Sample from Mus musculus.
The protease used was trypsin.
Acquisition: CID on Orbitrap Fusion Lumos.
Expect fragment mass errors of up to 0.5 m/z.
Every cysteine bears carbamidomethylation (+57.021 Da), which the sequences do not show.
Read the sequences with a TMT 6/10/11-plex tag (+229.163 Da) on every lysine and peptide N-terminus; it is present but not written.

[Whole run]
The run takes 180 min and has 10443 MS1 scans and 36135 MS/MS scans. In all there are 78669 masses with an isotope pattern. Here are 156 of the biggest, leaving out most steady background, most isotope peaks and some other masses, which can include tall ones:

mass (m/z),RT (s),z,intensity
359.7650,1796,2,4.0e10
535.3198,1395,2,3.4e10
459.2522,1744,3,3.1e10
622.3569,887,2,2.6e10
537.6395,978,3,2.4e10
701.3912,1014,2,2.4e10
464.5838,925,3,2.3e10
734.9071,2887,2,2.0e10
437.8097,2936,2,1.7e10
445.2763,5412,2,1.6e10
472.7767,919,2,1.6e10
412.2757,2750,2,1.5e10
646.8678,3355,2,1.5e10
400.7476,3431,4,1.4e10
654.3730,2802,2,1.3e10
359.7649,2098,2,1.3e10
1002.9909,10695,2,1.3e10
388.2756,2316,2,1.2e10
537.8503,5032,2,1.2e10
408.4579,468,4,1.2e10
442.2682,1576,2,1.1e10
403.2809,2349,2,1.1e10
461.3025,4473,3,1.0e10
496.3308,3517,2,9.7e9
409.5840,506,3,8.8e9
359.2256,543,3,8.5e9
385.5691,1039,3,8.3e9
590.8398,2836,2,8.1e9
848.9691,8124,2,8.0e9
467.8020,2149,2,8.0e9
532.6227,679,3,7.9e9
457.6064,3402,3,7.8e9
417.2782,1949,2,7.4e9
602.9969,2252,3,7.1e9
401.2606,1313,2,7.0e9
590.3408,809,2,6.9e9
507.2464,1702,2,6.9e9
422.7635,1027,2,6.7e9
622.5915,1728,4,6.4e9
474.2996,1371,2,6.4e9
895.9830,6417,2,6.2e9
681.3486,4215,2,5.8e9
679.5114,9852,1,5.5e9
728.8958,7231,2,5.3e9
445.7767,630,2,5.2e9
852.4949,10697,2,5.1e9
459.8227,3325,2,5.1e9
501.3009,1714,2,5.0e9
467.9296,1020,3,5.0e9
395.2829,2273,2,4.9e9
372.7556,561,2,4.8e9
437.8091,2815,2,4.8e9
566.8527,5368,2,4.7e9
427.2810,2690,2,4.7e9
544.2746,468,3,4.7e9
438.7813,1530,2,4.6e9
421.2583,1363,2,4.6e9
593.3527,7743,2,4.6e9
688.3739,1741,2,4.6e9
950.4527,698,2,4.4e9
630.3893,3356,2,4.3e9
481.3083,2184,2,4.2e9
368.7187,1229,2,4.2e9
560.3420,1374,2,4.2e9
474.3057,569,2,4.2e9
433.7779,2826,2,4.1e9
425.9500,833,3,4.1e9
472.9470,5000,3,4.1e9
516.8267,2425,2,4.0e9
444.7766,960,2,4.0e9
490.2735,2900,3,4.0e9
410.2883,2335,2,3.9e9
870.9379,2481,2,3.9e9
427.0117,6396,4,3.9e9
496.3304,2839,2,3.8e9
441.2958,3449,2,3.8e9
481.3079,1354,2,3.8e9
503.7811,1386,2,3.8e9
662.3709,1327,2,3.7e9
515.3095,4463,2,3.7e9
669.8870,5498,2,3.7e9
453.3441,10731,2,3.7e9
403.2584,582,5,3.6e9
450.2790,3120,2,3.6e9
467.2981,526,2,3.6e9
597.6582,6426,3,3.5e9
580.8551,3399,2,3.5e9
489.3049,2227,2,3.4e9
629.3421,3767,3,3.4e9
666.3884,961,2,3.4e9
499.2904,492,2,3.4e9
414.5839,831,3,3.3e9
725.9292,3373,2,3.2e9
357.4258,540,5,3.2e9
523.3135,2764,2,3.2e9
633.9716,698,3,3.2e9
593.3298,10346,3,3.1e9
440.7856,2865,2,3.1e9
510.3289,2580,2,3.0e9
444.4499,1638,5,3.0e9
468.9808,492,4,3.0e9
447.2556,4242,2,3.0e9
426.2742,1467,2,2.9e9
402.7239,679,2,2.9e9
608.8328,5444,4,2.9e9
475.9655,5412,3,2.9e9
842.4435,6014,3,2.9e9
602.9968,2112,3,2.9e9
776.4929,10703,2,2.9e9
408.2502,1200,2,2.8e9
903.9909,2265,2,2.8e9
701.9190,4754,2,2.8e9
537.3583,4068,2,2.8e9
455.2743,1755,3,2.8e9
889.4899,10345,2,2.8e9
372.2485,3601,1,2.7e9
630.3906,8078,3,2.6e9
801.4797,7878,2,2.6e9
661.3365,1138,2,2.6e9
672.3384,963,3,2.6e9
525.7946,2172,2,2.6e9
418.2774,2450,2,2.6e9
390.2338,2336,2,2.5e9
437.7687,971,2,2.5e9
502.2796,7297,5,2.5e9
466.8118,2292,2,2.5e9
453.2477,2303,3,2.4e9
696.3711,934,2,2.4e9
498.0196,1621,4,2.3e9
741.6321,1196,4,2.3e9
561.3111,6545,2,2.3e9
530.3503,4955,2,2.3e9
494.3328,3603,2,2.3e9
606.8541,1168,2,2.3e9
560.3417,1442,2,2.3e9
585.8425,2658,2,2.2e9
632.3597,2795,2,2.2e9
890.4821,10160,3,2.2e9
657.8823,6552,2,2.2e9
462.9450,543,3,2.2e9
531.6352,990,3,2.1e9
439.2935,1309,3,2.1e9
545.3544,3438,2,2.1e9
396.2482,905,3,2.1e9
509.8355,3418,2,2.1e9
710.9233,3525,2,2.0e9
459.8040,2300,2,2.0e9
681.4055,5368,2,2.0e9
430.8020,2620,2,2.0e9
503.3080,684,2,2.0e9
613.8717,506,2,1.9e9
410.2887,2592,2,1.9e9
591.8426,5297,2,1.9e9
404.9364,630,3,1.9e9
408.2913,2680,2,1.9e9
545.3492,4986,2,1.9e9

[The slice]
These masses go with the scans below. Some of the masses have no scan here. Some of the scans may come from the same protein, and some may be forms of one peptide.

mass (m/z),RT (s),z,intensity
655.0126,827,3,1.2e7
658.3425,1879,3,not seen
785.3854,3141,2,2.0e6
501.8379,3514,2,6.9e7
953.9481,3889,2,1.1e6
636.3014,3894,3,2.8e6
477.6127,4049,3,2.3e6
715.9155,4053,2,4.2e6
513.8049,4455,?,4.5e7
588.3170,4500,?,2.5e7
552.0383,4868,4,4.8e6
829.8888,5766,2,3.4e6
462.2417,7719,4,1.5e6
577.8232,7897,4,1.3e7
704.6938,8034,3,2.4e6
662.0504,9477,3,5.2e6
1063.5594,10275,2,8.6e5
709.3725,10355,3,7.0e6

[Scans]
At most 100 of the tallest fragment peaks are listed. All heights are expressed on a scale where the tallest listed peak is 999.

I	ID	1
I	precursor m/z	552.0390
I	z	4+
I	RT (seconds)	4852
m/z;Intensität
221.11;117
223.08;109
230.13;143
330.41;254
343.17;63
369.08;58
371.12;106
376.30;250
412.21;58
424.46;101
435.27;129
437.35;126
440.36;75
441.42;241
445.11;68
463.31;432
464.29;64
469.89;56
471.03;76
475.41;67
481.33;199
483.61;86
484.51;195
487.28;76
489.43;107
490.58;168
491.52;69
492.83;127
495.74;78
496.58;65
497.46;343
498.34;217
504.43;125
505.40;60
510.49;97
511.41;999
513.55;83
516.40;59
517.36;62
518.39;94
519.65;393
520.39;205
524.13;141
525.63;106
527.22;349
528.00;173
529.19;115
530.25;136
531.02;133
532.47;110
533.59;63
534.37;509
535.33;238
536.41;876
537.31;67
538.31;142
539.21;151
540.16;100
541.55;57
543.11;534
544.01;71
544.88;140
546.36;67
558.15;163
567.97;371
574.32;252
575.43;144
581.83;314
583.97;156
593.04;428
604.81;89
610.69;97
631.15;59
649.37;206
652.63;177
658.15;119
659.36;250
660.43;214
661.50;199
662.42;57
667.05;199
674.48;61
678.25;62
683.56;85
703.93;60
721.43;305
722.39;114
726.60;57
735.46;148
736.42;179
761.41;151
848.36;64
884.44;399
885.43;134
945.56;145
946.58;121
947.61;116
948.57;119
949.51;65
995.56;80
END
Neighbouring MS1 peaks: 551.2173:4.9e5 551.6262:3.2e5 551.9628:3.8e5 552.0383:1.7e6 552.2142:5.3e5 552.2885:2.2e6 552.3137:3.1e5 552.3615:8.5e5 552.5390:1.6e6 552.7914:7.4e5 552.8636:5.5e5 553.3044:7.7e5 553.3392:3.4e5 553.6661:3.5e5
Fragment assignments: 376.30 y1; 463.31 y2; 534.37 y3; 649.37 y4; 736.42 y5; 536.41 y8 2+; 593.04 y9 2+; 574.32 b3; 721.43 b4; 884.44 b5; 511.41 b6 2+; 567.97 b7 2+; 667.05 b9 2+; 735.46 b10 2+; 519.65 b11 3+; 516.40 y3-H2O; 517.36 y3-NH3; 546.36 a3; 464.29 y2 isotope; 535.33 y3 isotope; 722.39 b4 isotope; 885.43 b5 isotope
Peptide: NTEFYHIPTHSDASK - 99%

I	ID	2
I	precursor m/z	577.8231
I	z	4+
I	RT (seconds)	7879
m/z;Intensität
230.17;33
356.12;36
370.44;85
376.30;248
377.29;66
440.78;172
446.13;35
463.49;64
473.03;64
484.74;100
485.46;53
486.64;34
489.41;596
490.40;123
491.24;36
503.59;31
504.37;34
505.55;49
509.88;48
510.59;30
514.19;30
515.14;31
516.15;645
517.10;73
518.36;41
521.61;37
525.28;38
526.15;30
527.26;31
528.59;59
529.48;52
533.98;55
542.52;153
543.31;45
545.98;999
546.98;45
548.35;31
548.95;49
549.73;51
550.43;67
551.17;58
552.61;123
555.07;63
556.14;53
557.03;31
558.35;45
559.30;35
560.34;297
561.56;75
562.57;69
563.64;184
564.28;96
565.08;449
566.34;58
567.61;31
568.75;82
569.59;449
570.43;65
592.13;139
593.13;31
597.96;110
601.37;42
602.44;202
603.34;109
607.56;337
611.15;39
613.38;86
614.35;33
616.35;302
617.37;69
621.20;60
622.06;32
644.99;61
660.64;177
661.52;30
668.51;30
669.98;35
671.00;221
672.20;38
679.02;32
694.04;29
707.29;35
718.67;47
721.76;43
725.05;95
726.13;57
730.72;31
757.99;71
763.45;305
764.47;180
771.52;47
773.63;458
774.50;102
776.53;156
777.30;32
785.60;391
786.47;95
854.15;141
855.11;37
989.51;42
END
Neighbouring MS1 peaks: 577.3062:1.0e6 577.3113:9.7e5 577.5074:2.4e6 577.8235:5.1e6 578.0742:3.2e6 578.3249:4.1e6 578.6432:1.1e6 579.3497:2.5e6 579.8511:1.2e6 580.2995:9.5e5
Fragment assignments: 376.30 y1; 489.41 y2; 602.44 y3; 370.44 y4 2+; 484.74 y6 2+; 542.52 y7 2+; 592.13 y8 2+; 660.64 y9 2+; 440.78 y9 3+; 725.05 y10 2+; 773.63 y11 2+; 516.15 y11 3+; 565.08 y12 3+; 616.35 b4; 763.45 b5; 989.51 b7; 613.38 b9 2+; 671.00 b10 2+; 785.60 b12 2+; 854.15 b13 2+; 569.59 b13 3+; 607.56 b14 3+; 776.53 b12-H2O 2+; 377.29 y1 isotope; 490.40 y2 isotope; 617.37 b4 isotope; 764.47 b5 isotope
Peptide: SEVAFPEHVDTQHLIK - 99%

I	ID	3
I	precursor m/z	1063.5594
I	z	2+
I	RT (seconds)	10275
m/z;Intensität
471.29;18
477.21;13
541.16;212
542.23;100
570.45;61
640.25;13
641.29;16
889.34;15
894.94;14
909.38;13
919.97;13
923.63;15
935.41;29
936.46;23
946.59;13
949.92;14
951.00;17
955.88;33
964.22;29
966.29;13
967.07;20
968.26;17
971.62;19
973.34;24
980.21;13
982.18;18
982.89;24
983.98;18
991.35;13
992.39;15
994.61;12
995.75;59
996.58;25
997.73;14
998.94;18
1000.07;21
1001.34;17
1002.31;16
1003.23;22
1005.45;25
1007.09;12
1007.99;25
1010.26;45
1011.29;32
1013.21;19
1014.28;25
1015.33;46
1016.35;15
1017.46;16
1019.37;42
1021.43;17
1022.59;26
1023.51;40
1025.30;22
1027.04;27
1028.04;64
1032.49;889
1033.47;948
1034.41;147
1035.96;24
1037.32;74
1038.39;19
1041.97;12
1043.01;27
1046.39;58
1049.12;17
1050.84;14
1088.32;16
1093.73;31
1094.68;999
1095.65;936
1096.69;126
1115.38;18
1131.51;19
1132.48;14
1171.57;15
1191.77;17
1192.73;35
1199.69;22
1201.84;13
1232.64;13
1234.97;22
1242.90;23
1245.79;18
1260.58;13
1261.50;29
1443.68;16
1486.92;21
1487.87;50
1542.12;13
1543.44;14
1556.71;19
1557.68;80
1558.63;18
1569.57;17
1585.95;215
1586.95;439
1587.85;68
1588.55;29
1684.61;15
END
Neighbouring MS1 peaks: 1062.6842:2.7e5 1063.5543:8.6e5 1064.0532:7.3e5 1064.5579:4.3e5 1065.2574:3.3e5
Fragment assignments: 541.16 y4; 935.41 y8; 1032.49 y9; 570.45 b4; 995.75 b8; 1094.68 b9; 1486.92 b13; 1585.95 b14; 542.23 y4 isotope; 996.58 b8 isotope
Peptide: GAIVPAQEVPPPTVPM[+15.9949]DY - 50%; GAIVPAQEVPPPTVP[+15.9949]MDY - 10%
These differ only in where the modification sits.

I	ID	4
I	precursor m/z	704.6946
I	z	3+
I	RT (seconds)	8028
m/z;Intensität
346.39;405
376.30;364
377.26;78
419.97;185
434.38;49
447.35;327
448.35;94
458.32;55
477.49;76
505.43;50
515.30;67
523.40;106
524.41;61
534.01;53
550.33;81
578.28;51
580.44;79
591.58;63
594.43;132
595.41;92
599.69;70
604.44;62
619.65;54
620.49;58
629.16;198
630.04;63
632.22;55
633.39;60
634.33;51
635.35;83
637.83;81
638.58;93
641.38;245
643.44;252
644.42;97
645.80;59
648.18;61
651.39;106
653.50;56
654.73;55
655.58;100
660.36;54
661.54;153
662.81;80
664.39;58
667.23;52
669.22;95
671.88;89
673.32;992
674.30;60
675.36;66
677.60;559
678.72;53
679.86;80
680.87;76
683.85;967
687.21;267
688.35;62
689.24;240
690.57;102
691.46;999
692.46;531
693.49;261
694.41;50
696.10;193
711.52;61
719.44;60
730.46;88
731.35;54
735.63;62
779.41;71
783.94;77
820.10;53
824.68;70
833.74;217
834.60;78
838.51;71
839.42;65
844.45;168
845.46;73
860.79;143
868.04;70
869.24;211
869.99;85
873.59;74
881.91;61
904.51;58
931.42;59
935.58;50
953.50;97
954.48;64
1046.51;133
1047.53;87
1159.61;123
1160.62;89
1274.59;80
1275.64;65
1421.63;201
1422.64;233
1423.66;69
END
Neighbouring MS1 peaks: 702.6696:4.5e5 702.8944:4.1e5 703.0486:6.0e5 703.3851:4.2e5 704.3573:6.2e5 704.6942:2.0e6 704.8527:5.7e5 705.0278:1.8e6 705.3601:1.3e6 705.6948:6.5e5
Fragment assignments: 376.30 y1; 447.35 y2; 594.43 y3; 691.46 y4; 346.39 y4 2+; 838.51 y5; 419.97 y5 2+; 953.50 y6; 534.01 y7 2+; 735.63 y11 2+; 458.32 b2; 515.30 b3; 643.44 b4; 730.46 b5; 844.45 b6; 931.42 b7; 1046.51 b8; 1159.61 b9; 580.44 b9 2+; 1274.59 b10; 637.83 b10 2+; 1421.63 b11; 711.52 b11 2+; 833.74 b13 2+; 869.24 b14 2+; 673.32 y4-H2O; 935.58 y6-H2O; 377.26 y1 isotope; 448.35 y2 isotope; 644.42 b4 isotope; 674.30 y4-H2O isotope; 692.46 y4 isotope; 731.35 b5 isotope; 845.46 b6 isotope; 954.48 y6 isotope; 1047.53 b8 isotope; 1160.62 b9 isotope; 1275.64 b10 isotope
Peptide: DLGQSNSDLDM[+15.9949]PFAK - 99%

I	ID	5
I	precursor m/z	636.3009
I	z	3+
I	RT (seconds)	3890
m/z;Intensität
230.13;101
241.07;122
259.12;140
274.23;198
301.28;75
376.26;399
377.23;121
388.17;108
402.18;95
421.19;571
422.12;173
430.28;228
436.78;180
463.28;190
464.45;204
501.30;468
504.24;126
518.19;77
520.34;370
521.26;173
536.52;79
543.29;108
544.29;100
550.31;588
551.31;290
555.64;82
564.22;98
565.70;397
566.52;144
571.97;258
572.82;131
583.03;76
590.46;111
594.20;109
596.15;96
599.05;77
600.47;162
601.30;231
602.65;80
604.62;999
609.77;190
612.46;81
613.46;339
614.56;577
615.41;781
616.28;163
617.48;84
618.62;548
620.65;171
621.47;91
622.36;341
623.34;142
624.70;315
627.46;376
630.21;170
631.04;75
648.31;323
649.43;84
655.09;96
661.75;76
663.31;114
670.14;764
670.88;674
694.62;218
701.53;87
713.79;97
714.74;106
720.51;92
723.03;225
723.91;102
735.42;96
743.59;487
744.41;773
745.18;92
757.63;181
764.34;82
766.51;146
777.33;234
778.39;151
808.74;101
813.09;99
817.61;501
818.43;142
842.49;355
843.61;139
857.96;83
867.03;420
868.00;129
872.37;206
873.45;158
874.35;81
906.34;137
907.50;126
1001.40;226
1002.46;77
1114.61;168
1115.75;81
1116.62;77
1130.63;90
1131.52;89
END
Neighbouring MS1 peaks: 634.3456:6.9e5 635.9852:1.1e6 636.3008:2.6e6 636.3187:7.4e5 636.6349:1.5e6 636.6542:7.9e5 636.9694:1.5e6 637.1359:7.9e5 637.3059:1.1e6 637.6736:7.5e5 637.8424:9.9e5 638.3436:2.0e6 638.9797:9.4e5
Fragment assignments: 274.23 y2; 421.19 y3; 520.34 y4; 648.31 y5; 777.33 y6; 906.34 y7; 518.19 y8 2+; 583.03 y9 2+; 543.29 b3; 872.37 b6; 1001.40 b7; 501.30 b7 2+; 1130.63 b8; 565.70 b8 2+; 694.62 b10 2+; 817.61 b12 2+; 867.03 b13 2+; 743.59 b5 or b11 2+; 422.12 y3 isotope; 521.26 y4 isotope; 649.43 y5 isotope; 778.39 y6 isotope; 1002.46 b7 isotope
Peptide: SPEAEEEEEQVM[+15.9949]VR - 90%

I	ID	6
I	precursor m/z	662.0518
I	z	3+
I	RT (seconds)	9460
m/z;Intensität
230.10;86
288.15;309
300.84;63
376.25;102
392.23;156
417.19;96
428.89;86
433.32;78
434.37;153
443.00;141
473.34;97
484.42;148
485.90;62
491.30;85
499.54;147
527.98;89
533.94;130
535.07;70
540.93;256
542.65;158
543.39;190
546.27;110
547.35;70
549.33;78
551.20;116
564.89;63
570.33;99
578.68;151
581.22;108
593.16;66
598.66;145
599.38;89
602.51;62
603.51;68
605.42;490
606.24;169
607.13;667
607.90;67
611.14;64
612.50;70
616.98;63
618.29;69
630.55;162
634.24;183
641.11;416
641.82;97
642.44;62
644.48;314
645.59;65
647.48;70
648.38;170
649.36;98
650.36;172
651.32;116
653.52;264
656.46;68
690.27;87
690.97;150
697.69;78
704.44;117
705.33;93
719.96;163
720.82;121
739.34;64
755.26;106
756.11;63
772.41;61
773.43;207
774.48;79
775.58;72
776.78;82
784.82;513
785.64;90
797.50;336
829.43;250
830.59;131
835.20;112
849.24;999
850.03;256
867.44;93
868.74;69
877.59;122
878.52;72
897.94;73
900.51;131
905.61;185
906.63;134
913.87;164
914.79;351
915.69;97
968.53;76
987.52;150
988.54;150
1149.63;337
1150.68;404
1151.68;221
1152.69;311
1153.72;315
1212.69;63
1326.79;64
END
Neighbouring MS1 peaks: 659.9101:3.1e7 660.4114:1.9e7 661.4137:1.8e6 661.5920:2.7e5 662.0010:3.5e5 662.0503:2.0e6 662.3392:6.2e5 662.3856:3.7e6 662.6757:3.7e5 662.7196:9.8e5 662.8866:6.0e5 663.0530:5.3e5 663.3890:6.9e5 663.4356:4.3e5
Fragment assignments: 288.15 y2; 417.19 y3; 546.27 y4; 772.41 y6; 829.43 y7; 900.51 y8; 987.52 y9; 551.20 y10 2+; 443.00 b5 2+; 578.68 b8 2+; 1212.69 b9; 607.13 b9 2+; 719.96 b11 2+; 784.82 b12 2+; 849.24 b13 2+; 905.61 b14 2+; 642.44 y5-NH3; 739.34 b4-NH3; 867.44 b5-NH3; 533.94 b7-H2O 2+; 499.54 b6 2+ or b2; 830.59 y7 isotope
Peptide: IREQQLSAGIIEELR - 99%

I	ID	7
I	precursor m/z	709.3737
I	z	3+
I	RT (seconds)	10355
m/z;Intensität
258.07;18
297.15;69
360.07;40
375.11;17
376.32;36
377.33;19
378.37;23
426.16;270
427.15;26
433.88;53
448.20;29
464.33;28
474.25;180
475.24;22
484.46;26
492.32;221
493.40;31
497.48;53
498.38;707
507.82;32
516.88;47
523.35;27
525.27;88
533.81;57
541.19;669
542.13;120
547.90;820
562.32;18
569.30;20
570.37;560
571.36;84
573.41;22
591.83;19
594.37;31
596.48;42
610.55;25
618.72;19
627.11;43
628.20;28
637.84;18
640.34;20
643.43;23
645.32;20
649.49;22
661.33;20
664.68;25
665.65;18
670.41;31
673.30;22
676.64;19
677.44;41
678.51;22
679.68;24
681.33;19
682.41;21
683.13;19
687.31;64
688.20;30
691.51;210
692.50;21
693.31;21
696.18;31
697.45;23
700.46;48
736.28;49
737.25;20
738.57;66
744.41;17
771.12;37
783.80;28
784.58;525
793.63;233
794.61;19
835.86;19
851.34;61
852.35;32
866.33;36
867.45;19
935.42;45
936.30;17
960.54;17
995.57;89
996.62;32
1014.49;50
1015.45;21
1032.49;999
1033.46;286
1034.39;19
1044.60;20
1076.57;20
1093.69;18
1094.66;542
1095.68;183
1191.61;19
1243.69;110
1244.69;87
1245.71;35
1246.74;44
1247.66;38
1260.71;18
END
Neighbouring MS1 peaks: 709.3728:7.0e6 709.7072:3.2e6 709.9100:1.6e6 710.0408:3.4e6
Fragment assignments: 297.15 y2; 541.19 y4; 640.34 y5; 935.42 y8; 1032.49 y9; 570.37 b4; 738.57 b6; 995.57 b8; 498.38 b8 2+; 1094.66 b9; 547.90 b9 2+; 596.48 b10 2+; 793.63 b14 2+; 426.16 y3-H2O; 1014.49 y9-H2O; 649.49 b5-H2O; 784.58 b14-H2O 2+; 427.15 y3-H2O isotope; 542.13 y4 isotope; 571.36 b4 isotope; 936.30 y8 isotope; 996.62 b8 isotope; 1015.45 y9-H2O isotope; 1033.46 y9 isotope; 1095.68 b9 isotope
Peptide: GAIVPAQEVPPPTVPM[+15.9949]DY - 80%; GAIVPAQEVPPPTVP[+15.9949]MDY - 20%
These differ only in where the modification sits.

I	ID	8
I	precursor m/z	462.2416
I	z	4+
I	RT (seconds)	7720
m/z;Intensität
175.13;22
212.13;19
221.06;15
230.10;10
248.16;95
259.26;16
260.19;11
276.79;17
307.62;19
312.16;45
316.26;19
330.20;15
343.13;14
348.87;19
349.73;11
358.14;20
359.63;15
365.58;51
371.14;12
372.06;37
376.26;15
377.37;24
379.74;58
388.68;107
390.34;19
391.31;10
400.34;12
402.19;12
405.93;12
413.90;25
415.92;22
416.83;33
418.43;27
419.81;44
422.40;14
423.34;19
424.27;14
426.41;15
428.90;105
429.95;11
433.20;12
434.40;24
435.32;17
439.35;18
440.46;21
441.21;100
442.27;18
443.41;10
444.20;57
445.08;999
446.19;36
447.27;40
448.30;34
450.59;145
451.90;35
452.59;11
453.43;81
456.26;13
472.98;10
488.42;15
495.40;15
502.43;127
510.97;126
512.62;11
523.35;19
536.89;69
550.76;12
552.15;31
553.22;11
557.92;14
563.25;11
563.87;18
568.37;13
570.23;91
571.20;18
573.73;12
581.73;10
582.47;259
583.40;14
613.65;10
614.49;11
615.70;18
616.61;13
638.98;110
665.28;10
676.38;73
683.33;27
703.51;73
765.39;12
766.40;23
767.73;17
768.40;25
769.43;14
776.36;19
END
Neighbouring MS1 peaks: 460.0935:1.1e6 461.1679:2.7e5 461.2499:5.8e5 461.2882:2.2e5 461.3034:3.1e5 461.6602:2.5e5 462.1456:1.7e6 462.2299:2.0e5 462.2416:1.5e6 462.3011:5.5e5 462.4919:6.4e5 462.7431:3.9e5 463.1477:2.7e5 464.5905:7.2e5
Fragment assignments: 175.13 y1; 312.16 y2; 441.21 y3; 570.23 y4; 683.33 y5; 428.90 b5 2+; 502.43 b6 2+; 582.47 b7 2+; 638.98 b8 2+; 703.51 b9 2+; 442.27 y3 isotope; 571.20 y4 isotope
Peptide: IRDLEFCLEEHR - 99%

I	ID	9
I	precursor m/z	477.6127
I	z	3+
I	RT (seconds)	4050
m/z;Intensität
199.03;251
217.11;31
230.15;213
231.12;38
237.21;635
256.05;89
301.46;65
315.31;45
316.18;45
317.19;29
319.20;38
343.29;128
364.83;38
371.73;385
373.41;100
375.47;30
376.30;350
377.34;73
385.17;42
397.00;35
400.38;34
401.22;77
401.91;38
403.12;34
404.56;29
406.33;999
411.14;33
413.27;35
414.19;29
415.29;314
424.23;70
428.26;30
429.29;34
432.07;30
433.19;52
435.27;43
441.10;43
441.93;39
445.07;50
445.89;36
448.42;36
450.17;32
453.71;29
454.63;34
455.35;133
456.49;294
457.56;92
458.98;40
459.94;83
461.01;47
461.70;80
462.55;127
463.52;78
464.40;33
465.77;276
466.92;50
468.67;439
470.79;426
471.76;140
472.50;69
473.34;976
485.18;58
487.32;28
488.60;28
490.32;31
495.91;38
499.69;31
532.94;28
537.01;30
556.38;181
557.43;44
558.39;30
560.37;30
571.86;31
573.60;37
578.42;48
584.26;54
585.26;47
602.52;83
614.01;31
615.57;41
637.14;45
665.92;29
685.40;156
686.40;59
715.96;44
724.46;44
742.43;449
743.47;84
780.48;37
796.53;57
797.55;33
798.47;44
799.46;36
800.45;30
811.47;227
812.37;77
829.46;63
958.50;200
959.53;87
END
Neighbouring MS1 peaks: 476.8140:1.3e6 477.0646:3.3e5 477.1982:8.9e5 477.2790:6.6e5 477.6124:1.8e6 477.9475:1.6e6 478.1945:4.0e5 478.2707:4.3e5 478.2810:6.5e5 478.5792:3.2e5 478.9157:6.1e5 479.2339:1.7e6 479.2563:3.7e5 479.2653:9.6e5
Fragment assignments: 376.30 y1; 473.34 y2; 237.21 y2 2+; 602.52 y3; 343.29 b1; 556.38 b4; 685.40 b5; 742.43 b6; 371.73 b6 2+; 829.46 b7; 415.29 b7 2+; 958.50 b8; 455.35 y2-H2O; 811.47 b7-H2O; 406.33 b7-H2O 2+; 470.79 b8-H2O 2+; 315.31 a1; 377.34 y1 isotope; 557.43 b4 isotope; 686.40 b5 isotope; 743.47 b6 isotope; 812.37 b7-H2O isotope; 959.53 b8 isotope
Peptide: LAAAEGSEPK - 99%

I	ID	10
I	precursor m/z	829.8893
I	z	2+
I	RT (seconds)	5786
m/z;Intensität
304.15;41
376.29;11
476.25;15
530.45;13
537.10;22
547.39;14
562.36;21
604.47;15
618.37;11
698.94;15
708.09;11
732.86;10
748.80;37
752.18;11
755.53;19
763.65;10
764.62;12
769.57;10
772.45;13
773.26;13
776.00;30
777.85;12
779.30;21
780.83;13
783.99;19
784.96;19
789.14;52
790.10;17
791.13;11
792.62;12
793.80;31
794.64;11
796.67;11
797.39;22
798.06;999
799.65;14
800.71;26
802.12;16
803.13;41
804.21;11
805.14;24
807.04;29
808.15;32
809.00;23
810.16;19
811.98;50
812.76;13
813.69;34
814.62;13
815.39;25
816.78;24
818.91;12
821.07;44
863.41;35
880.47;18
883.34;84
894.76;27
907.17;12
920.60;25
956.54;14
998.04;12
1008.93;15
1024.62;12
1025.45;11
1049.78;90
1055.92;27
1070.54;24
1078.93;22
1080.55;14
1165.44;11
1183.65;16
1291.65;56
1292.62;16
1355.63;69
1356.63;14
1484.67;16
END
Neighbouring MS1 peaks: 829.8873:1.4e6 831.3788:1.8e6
Fragment assignments: 304.15 y2; 1355.63 b10; 821.07 parent-H2O 2+; 1356.63 b10 isotope
Peptide: PASFM[+15.9949]TSICDER - 50%; P[+15.9949]ASFMTSICDER - 5%
These differ only in where the modification sits.

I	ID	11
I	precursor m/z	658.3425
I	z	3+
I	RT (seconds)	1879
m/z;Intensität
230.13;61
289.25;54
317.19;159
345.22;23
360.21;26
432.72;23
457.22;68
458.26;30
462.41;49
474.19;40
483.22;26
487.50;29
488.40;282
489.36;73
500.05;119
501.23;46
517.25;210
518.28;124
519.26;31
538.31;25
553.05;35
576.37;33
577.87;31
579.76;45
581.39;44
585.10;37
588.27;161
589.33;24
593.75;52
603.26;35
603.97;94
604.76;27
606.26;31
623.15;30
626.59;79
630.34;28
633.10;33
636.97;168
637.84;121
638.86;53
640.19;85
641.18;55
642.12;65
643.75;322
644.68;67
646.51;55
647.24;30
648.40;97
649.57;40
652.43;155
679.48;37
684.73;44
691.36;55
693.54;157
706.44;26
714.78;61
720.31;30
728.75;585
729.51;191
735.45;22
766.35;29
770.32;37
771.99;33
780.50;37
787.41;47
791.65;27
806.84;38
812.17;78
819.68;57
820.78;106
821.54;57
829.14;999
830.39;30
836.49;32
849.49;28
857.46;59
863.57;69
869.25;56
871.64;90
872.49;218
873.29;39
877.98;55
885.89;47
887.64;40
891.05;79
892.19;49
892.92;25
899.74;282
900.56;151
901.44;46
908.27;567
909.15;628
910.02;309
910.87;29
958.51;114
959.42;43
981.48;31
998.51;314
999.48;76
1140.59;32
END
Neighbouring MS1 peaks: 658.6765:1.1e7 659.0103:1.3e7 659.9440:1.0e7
Fragment assignments: 517.25 y5; 588.27 y6; 787.41 y8; 998.51 y10; 500.05 y10 2+; 829.14 y15 2+; 317.19 b1; 691.36 b4; 488.40 b6 2+; 693.54 b10 2+; 728.75 b11 2+; 820.78 b13 2+; 871.64 b14 2+; 899.74 b15 2+; 958.51 b6-NH3; 652.43 parent-H2O 3+; 589.33 y6 isotope; 959.42 b6-NH3 isotope; 999.48 y10 isotope
Peptide: SPSW[+3.9949]QRPNQAAPSTGR - 85%

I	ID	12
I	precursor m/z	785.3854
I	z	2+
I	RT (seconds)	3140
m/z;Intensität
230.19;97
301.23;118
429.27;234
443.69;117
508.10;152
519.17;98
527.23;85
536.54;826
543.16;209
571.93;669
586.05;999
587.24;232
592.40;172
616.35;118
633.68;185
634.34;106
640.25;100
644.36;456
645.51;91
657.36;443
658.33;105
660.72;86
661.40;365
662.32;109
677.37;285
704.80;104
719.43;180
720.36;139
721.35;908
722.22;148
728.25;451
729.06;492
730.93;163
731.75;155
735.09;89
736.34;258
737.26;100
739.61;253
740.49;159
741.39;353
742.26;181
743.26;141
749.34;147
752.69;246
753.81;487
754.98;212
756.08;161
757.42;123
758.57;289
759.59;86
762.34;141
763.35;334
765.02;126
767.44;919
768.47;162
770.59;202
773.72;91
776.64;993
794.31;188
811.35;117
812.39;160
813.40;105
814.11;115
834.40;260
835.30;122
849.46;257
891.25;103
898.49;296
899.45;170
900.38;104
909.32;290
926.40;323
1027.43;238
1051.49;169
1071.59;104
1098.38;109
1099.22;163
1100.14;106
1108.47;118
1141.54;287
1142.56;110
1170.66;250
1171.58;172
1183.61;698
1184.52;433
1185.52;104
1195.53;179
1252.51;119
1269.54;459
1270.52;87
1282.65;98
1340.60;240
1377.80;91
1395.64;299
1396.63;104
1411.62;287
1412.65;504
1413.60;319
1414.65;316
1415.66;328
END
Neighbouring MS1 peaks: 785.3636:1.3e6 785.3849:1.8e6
Fragment assignments: 519.17 y5; 736.34 y7; 926.40 y8; 1027.43 y9; 1141.54 y10; 1269.54 y11; 301.23 b1; 429.27 b2; 543.16 b3; 644.36 b4; 834.40 b5; 891.25 b6; 1051.49 b7; 1108.47 b8; 1195.53 b9; 1282.65 b10; 1395.64 b11; 1252.51 y11-NH3; 616.35 a4; 776.64 parent-H2O 2+; 645.51 b4 isotope; 737.26 y7 isotope; 835.30 b5 isotope; 1142.56 y10 isotope; 1270.52 y11 isotope; 1396.63 b11 isotope
Peptide: AQNTW[+3.9949]GCGSSLR - 90%

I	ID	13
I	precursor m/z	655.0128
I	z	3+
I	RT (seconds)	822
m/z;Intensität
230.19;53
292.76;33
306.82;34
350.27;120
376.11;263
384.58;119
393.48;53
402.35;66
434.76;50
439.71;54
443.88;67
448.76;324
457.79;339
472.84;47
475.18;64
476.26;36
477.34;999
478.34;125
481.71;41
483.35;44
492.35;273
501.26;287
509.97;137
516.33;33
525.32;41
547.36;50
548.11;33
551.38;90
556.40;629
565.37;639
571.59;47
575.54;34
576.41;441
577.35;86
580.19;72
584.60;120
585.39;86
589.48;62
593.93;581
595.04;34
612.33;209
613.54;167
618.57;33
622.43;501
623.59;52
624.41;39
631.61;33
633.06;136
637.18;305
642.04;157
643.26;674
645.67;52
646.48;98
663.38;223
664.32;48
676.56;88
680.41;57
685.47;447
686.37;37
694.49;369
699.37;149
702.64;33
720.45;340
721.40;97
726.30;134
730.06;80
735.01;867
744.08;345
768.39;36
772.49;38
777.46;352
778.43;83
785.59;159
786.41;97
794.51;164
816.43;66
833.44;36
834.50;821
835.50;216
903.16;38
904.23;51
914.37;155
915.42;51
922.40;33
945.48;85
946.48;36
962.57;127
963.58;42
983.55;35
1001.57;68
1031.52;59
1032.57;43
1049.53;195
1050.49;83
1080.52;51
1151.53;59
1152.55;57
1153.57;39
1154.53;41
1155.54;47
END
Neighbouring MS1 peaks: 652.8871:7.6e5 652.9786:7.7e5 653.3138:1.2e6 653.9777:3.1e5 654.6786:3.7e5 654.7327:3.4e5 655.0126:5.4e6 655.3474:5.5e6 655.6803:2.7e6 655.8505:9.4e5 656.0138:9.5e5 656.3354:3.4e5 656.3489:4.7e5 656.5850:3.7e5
Fragment assignments: 477.34 y2; 576.41 y3; 663.38 y4; 720.45 y5; 777.46 y6; 834.50 y7; 962.57 y8; 1049.53 y9; 525.32 y9 2+; 589.48 y10 2+; 633.06 y11 2+; 676.56 y12 2+; 475.18 b3; 612.33 b4; 699.37 b5; 350.27 b5 2+; 914.37 b7; 457.79 b7 2+; 1001.57 b8; 501.26 b8 2+; 565.37 b9 2+; 593.93 b10 2+; 622.43 b11 2+; 694.49 b13 2+; 744.08 b14 2+; 794.51 b15 2+; 646.48 y4-NH3; 816.43 y7-H2O; 945.48 y8-NH3; 1031.52 y9-H2O; 768.39 b6-H2O; 492.35 b8-H2O 2+; 556.40 b9-H2O 2+; 642.04 b12-H2O 2+; 685.47 b13-H2O 2+; 735.01 b14-H2O 2+; 785.59 b15-H2O 2+; 478.34 y2 isotope; 577.35 y3 isotope; 664.32 y4 isotope; 721.40 y5 isotope; 778.43 y6 isotope; 835.50 y7 isotope; 915.42 b7 isotope; 946.48 y8-NH3 isotope; 963.58 y8 isotope; 1050.49 y9 isotope
Peptide: ASSHSSQSQGGGSVTK - 99%

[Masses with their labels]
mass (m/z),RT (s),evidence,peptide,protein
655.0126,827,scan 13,ASSHSSQSQGGGSVTK,Lmna
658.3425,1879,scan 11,SPSW[+3.9949]QRPNQAAPSTGR,Pdlim5
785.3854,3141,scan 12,AQNTW[+3.9949]GCGSSLR,Lmna
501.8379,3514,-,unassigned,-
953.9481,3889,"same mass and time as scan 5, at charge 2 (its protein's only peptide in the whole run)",SPEAEEEEEQVM[+15.9949]VR,Nes (rests on one peptide)
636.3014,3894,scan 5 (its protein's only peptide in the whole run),SPEAEEEEEQVM[+15.9949]VR,Nes (rests on one peptide)
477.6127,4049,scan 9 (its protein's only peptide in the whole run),LAAAEGSEPK,Ppp1r2 (rests on one peptide)
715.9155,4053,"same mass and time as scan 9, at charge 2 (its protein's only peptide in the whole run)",LAAAEGSEPK,Ppp1r2 (rests on one peptide)
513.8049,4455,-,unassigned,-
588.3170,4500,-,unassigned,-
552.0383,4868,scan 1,NTEFYHIPTHSDASK,Pdlim5
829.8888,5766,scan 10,PASFM[+15.9949]TSICDER (uncertain),"Acly, if the peptide is right"
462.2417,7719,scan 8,IRDLEFCLEEHR,Ppfibp1
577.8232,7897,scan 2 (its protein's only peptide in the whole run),SEVAFPEHVDTQHLIK,Ttc8 (rests on one peptide)
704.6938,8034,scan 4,DLGQSNSDLDM[+15.9949]PFAK,Ppfibp1
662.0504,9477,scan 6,IREQQLSAGIIEELR,Srpx2
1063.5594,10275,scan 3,GAIVPAQEVPPPTVPM[+15.9949]DY (uncertain),"Acly, if the peptide is right"
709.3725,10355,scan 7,GAIVPAQEVPPPTVPM[+15.9949]DY (site uncertain),Acly

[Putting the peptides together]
- Scans 1 and 11: 2 peptides of PDZ and LIM domain protein 5 (Pdlim5, Q8CI51). These scans cover residues 247-261 and 359-374 of its 591 residues.
- Scans 4 and 8: 2 peptides of Liprin-beta-1 (Ppfibp1, Q8C8U0). These scans cover residues 134-145 and 591-605 of its 969 residues.
- Scans 12 and 13: 2 peptides of Prelamin-A/C (Lmna, P48678). These scans cover residues 402-417 and 516-527 of its 665 residues.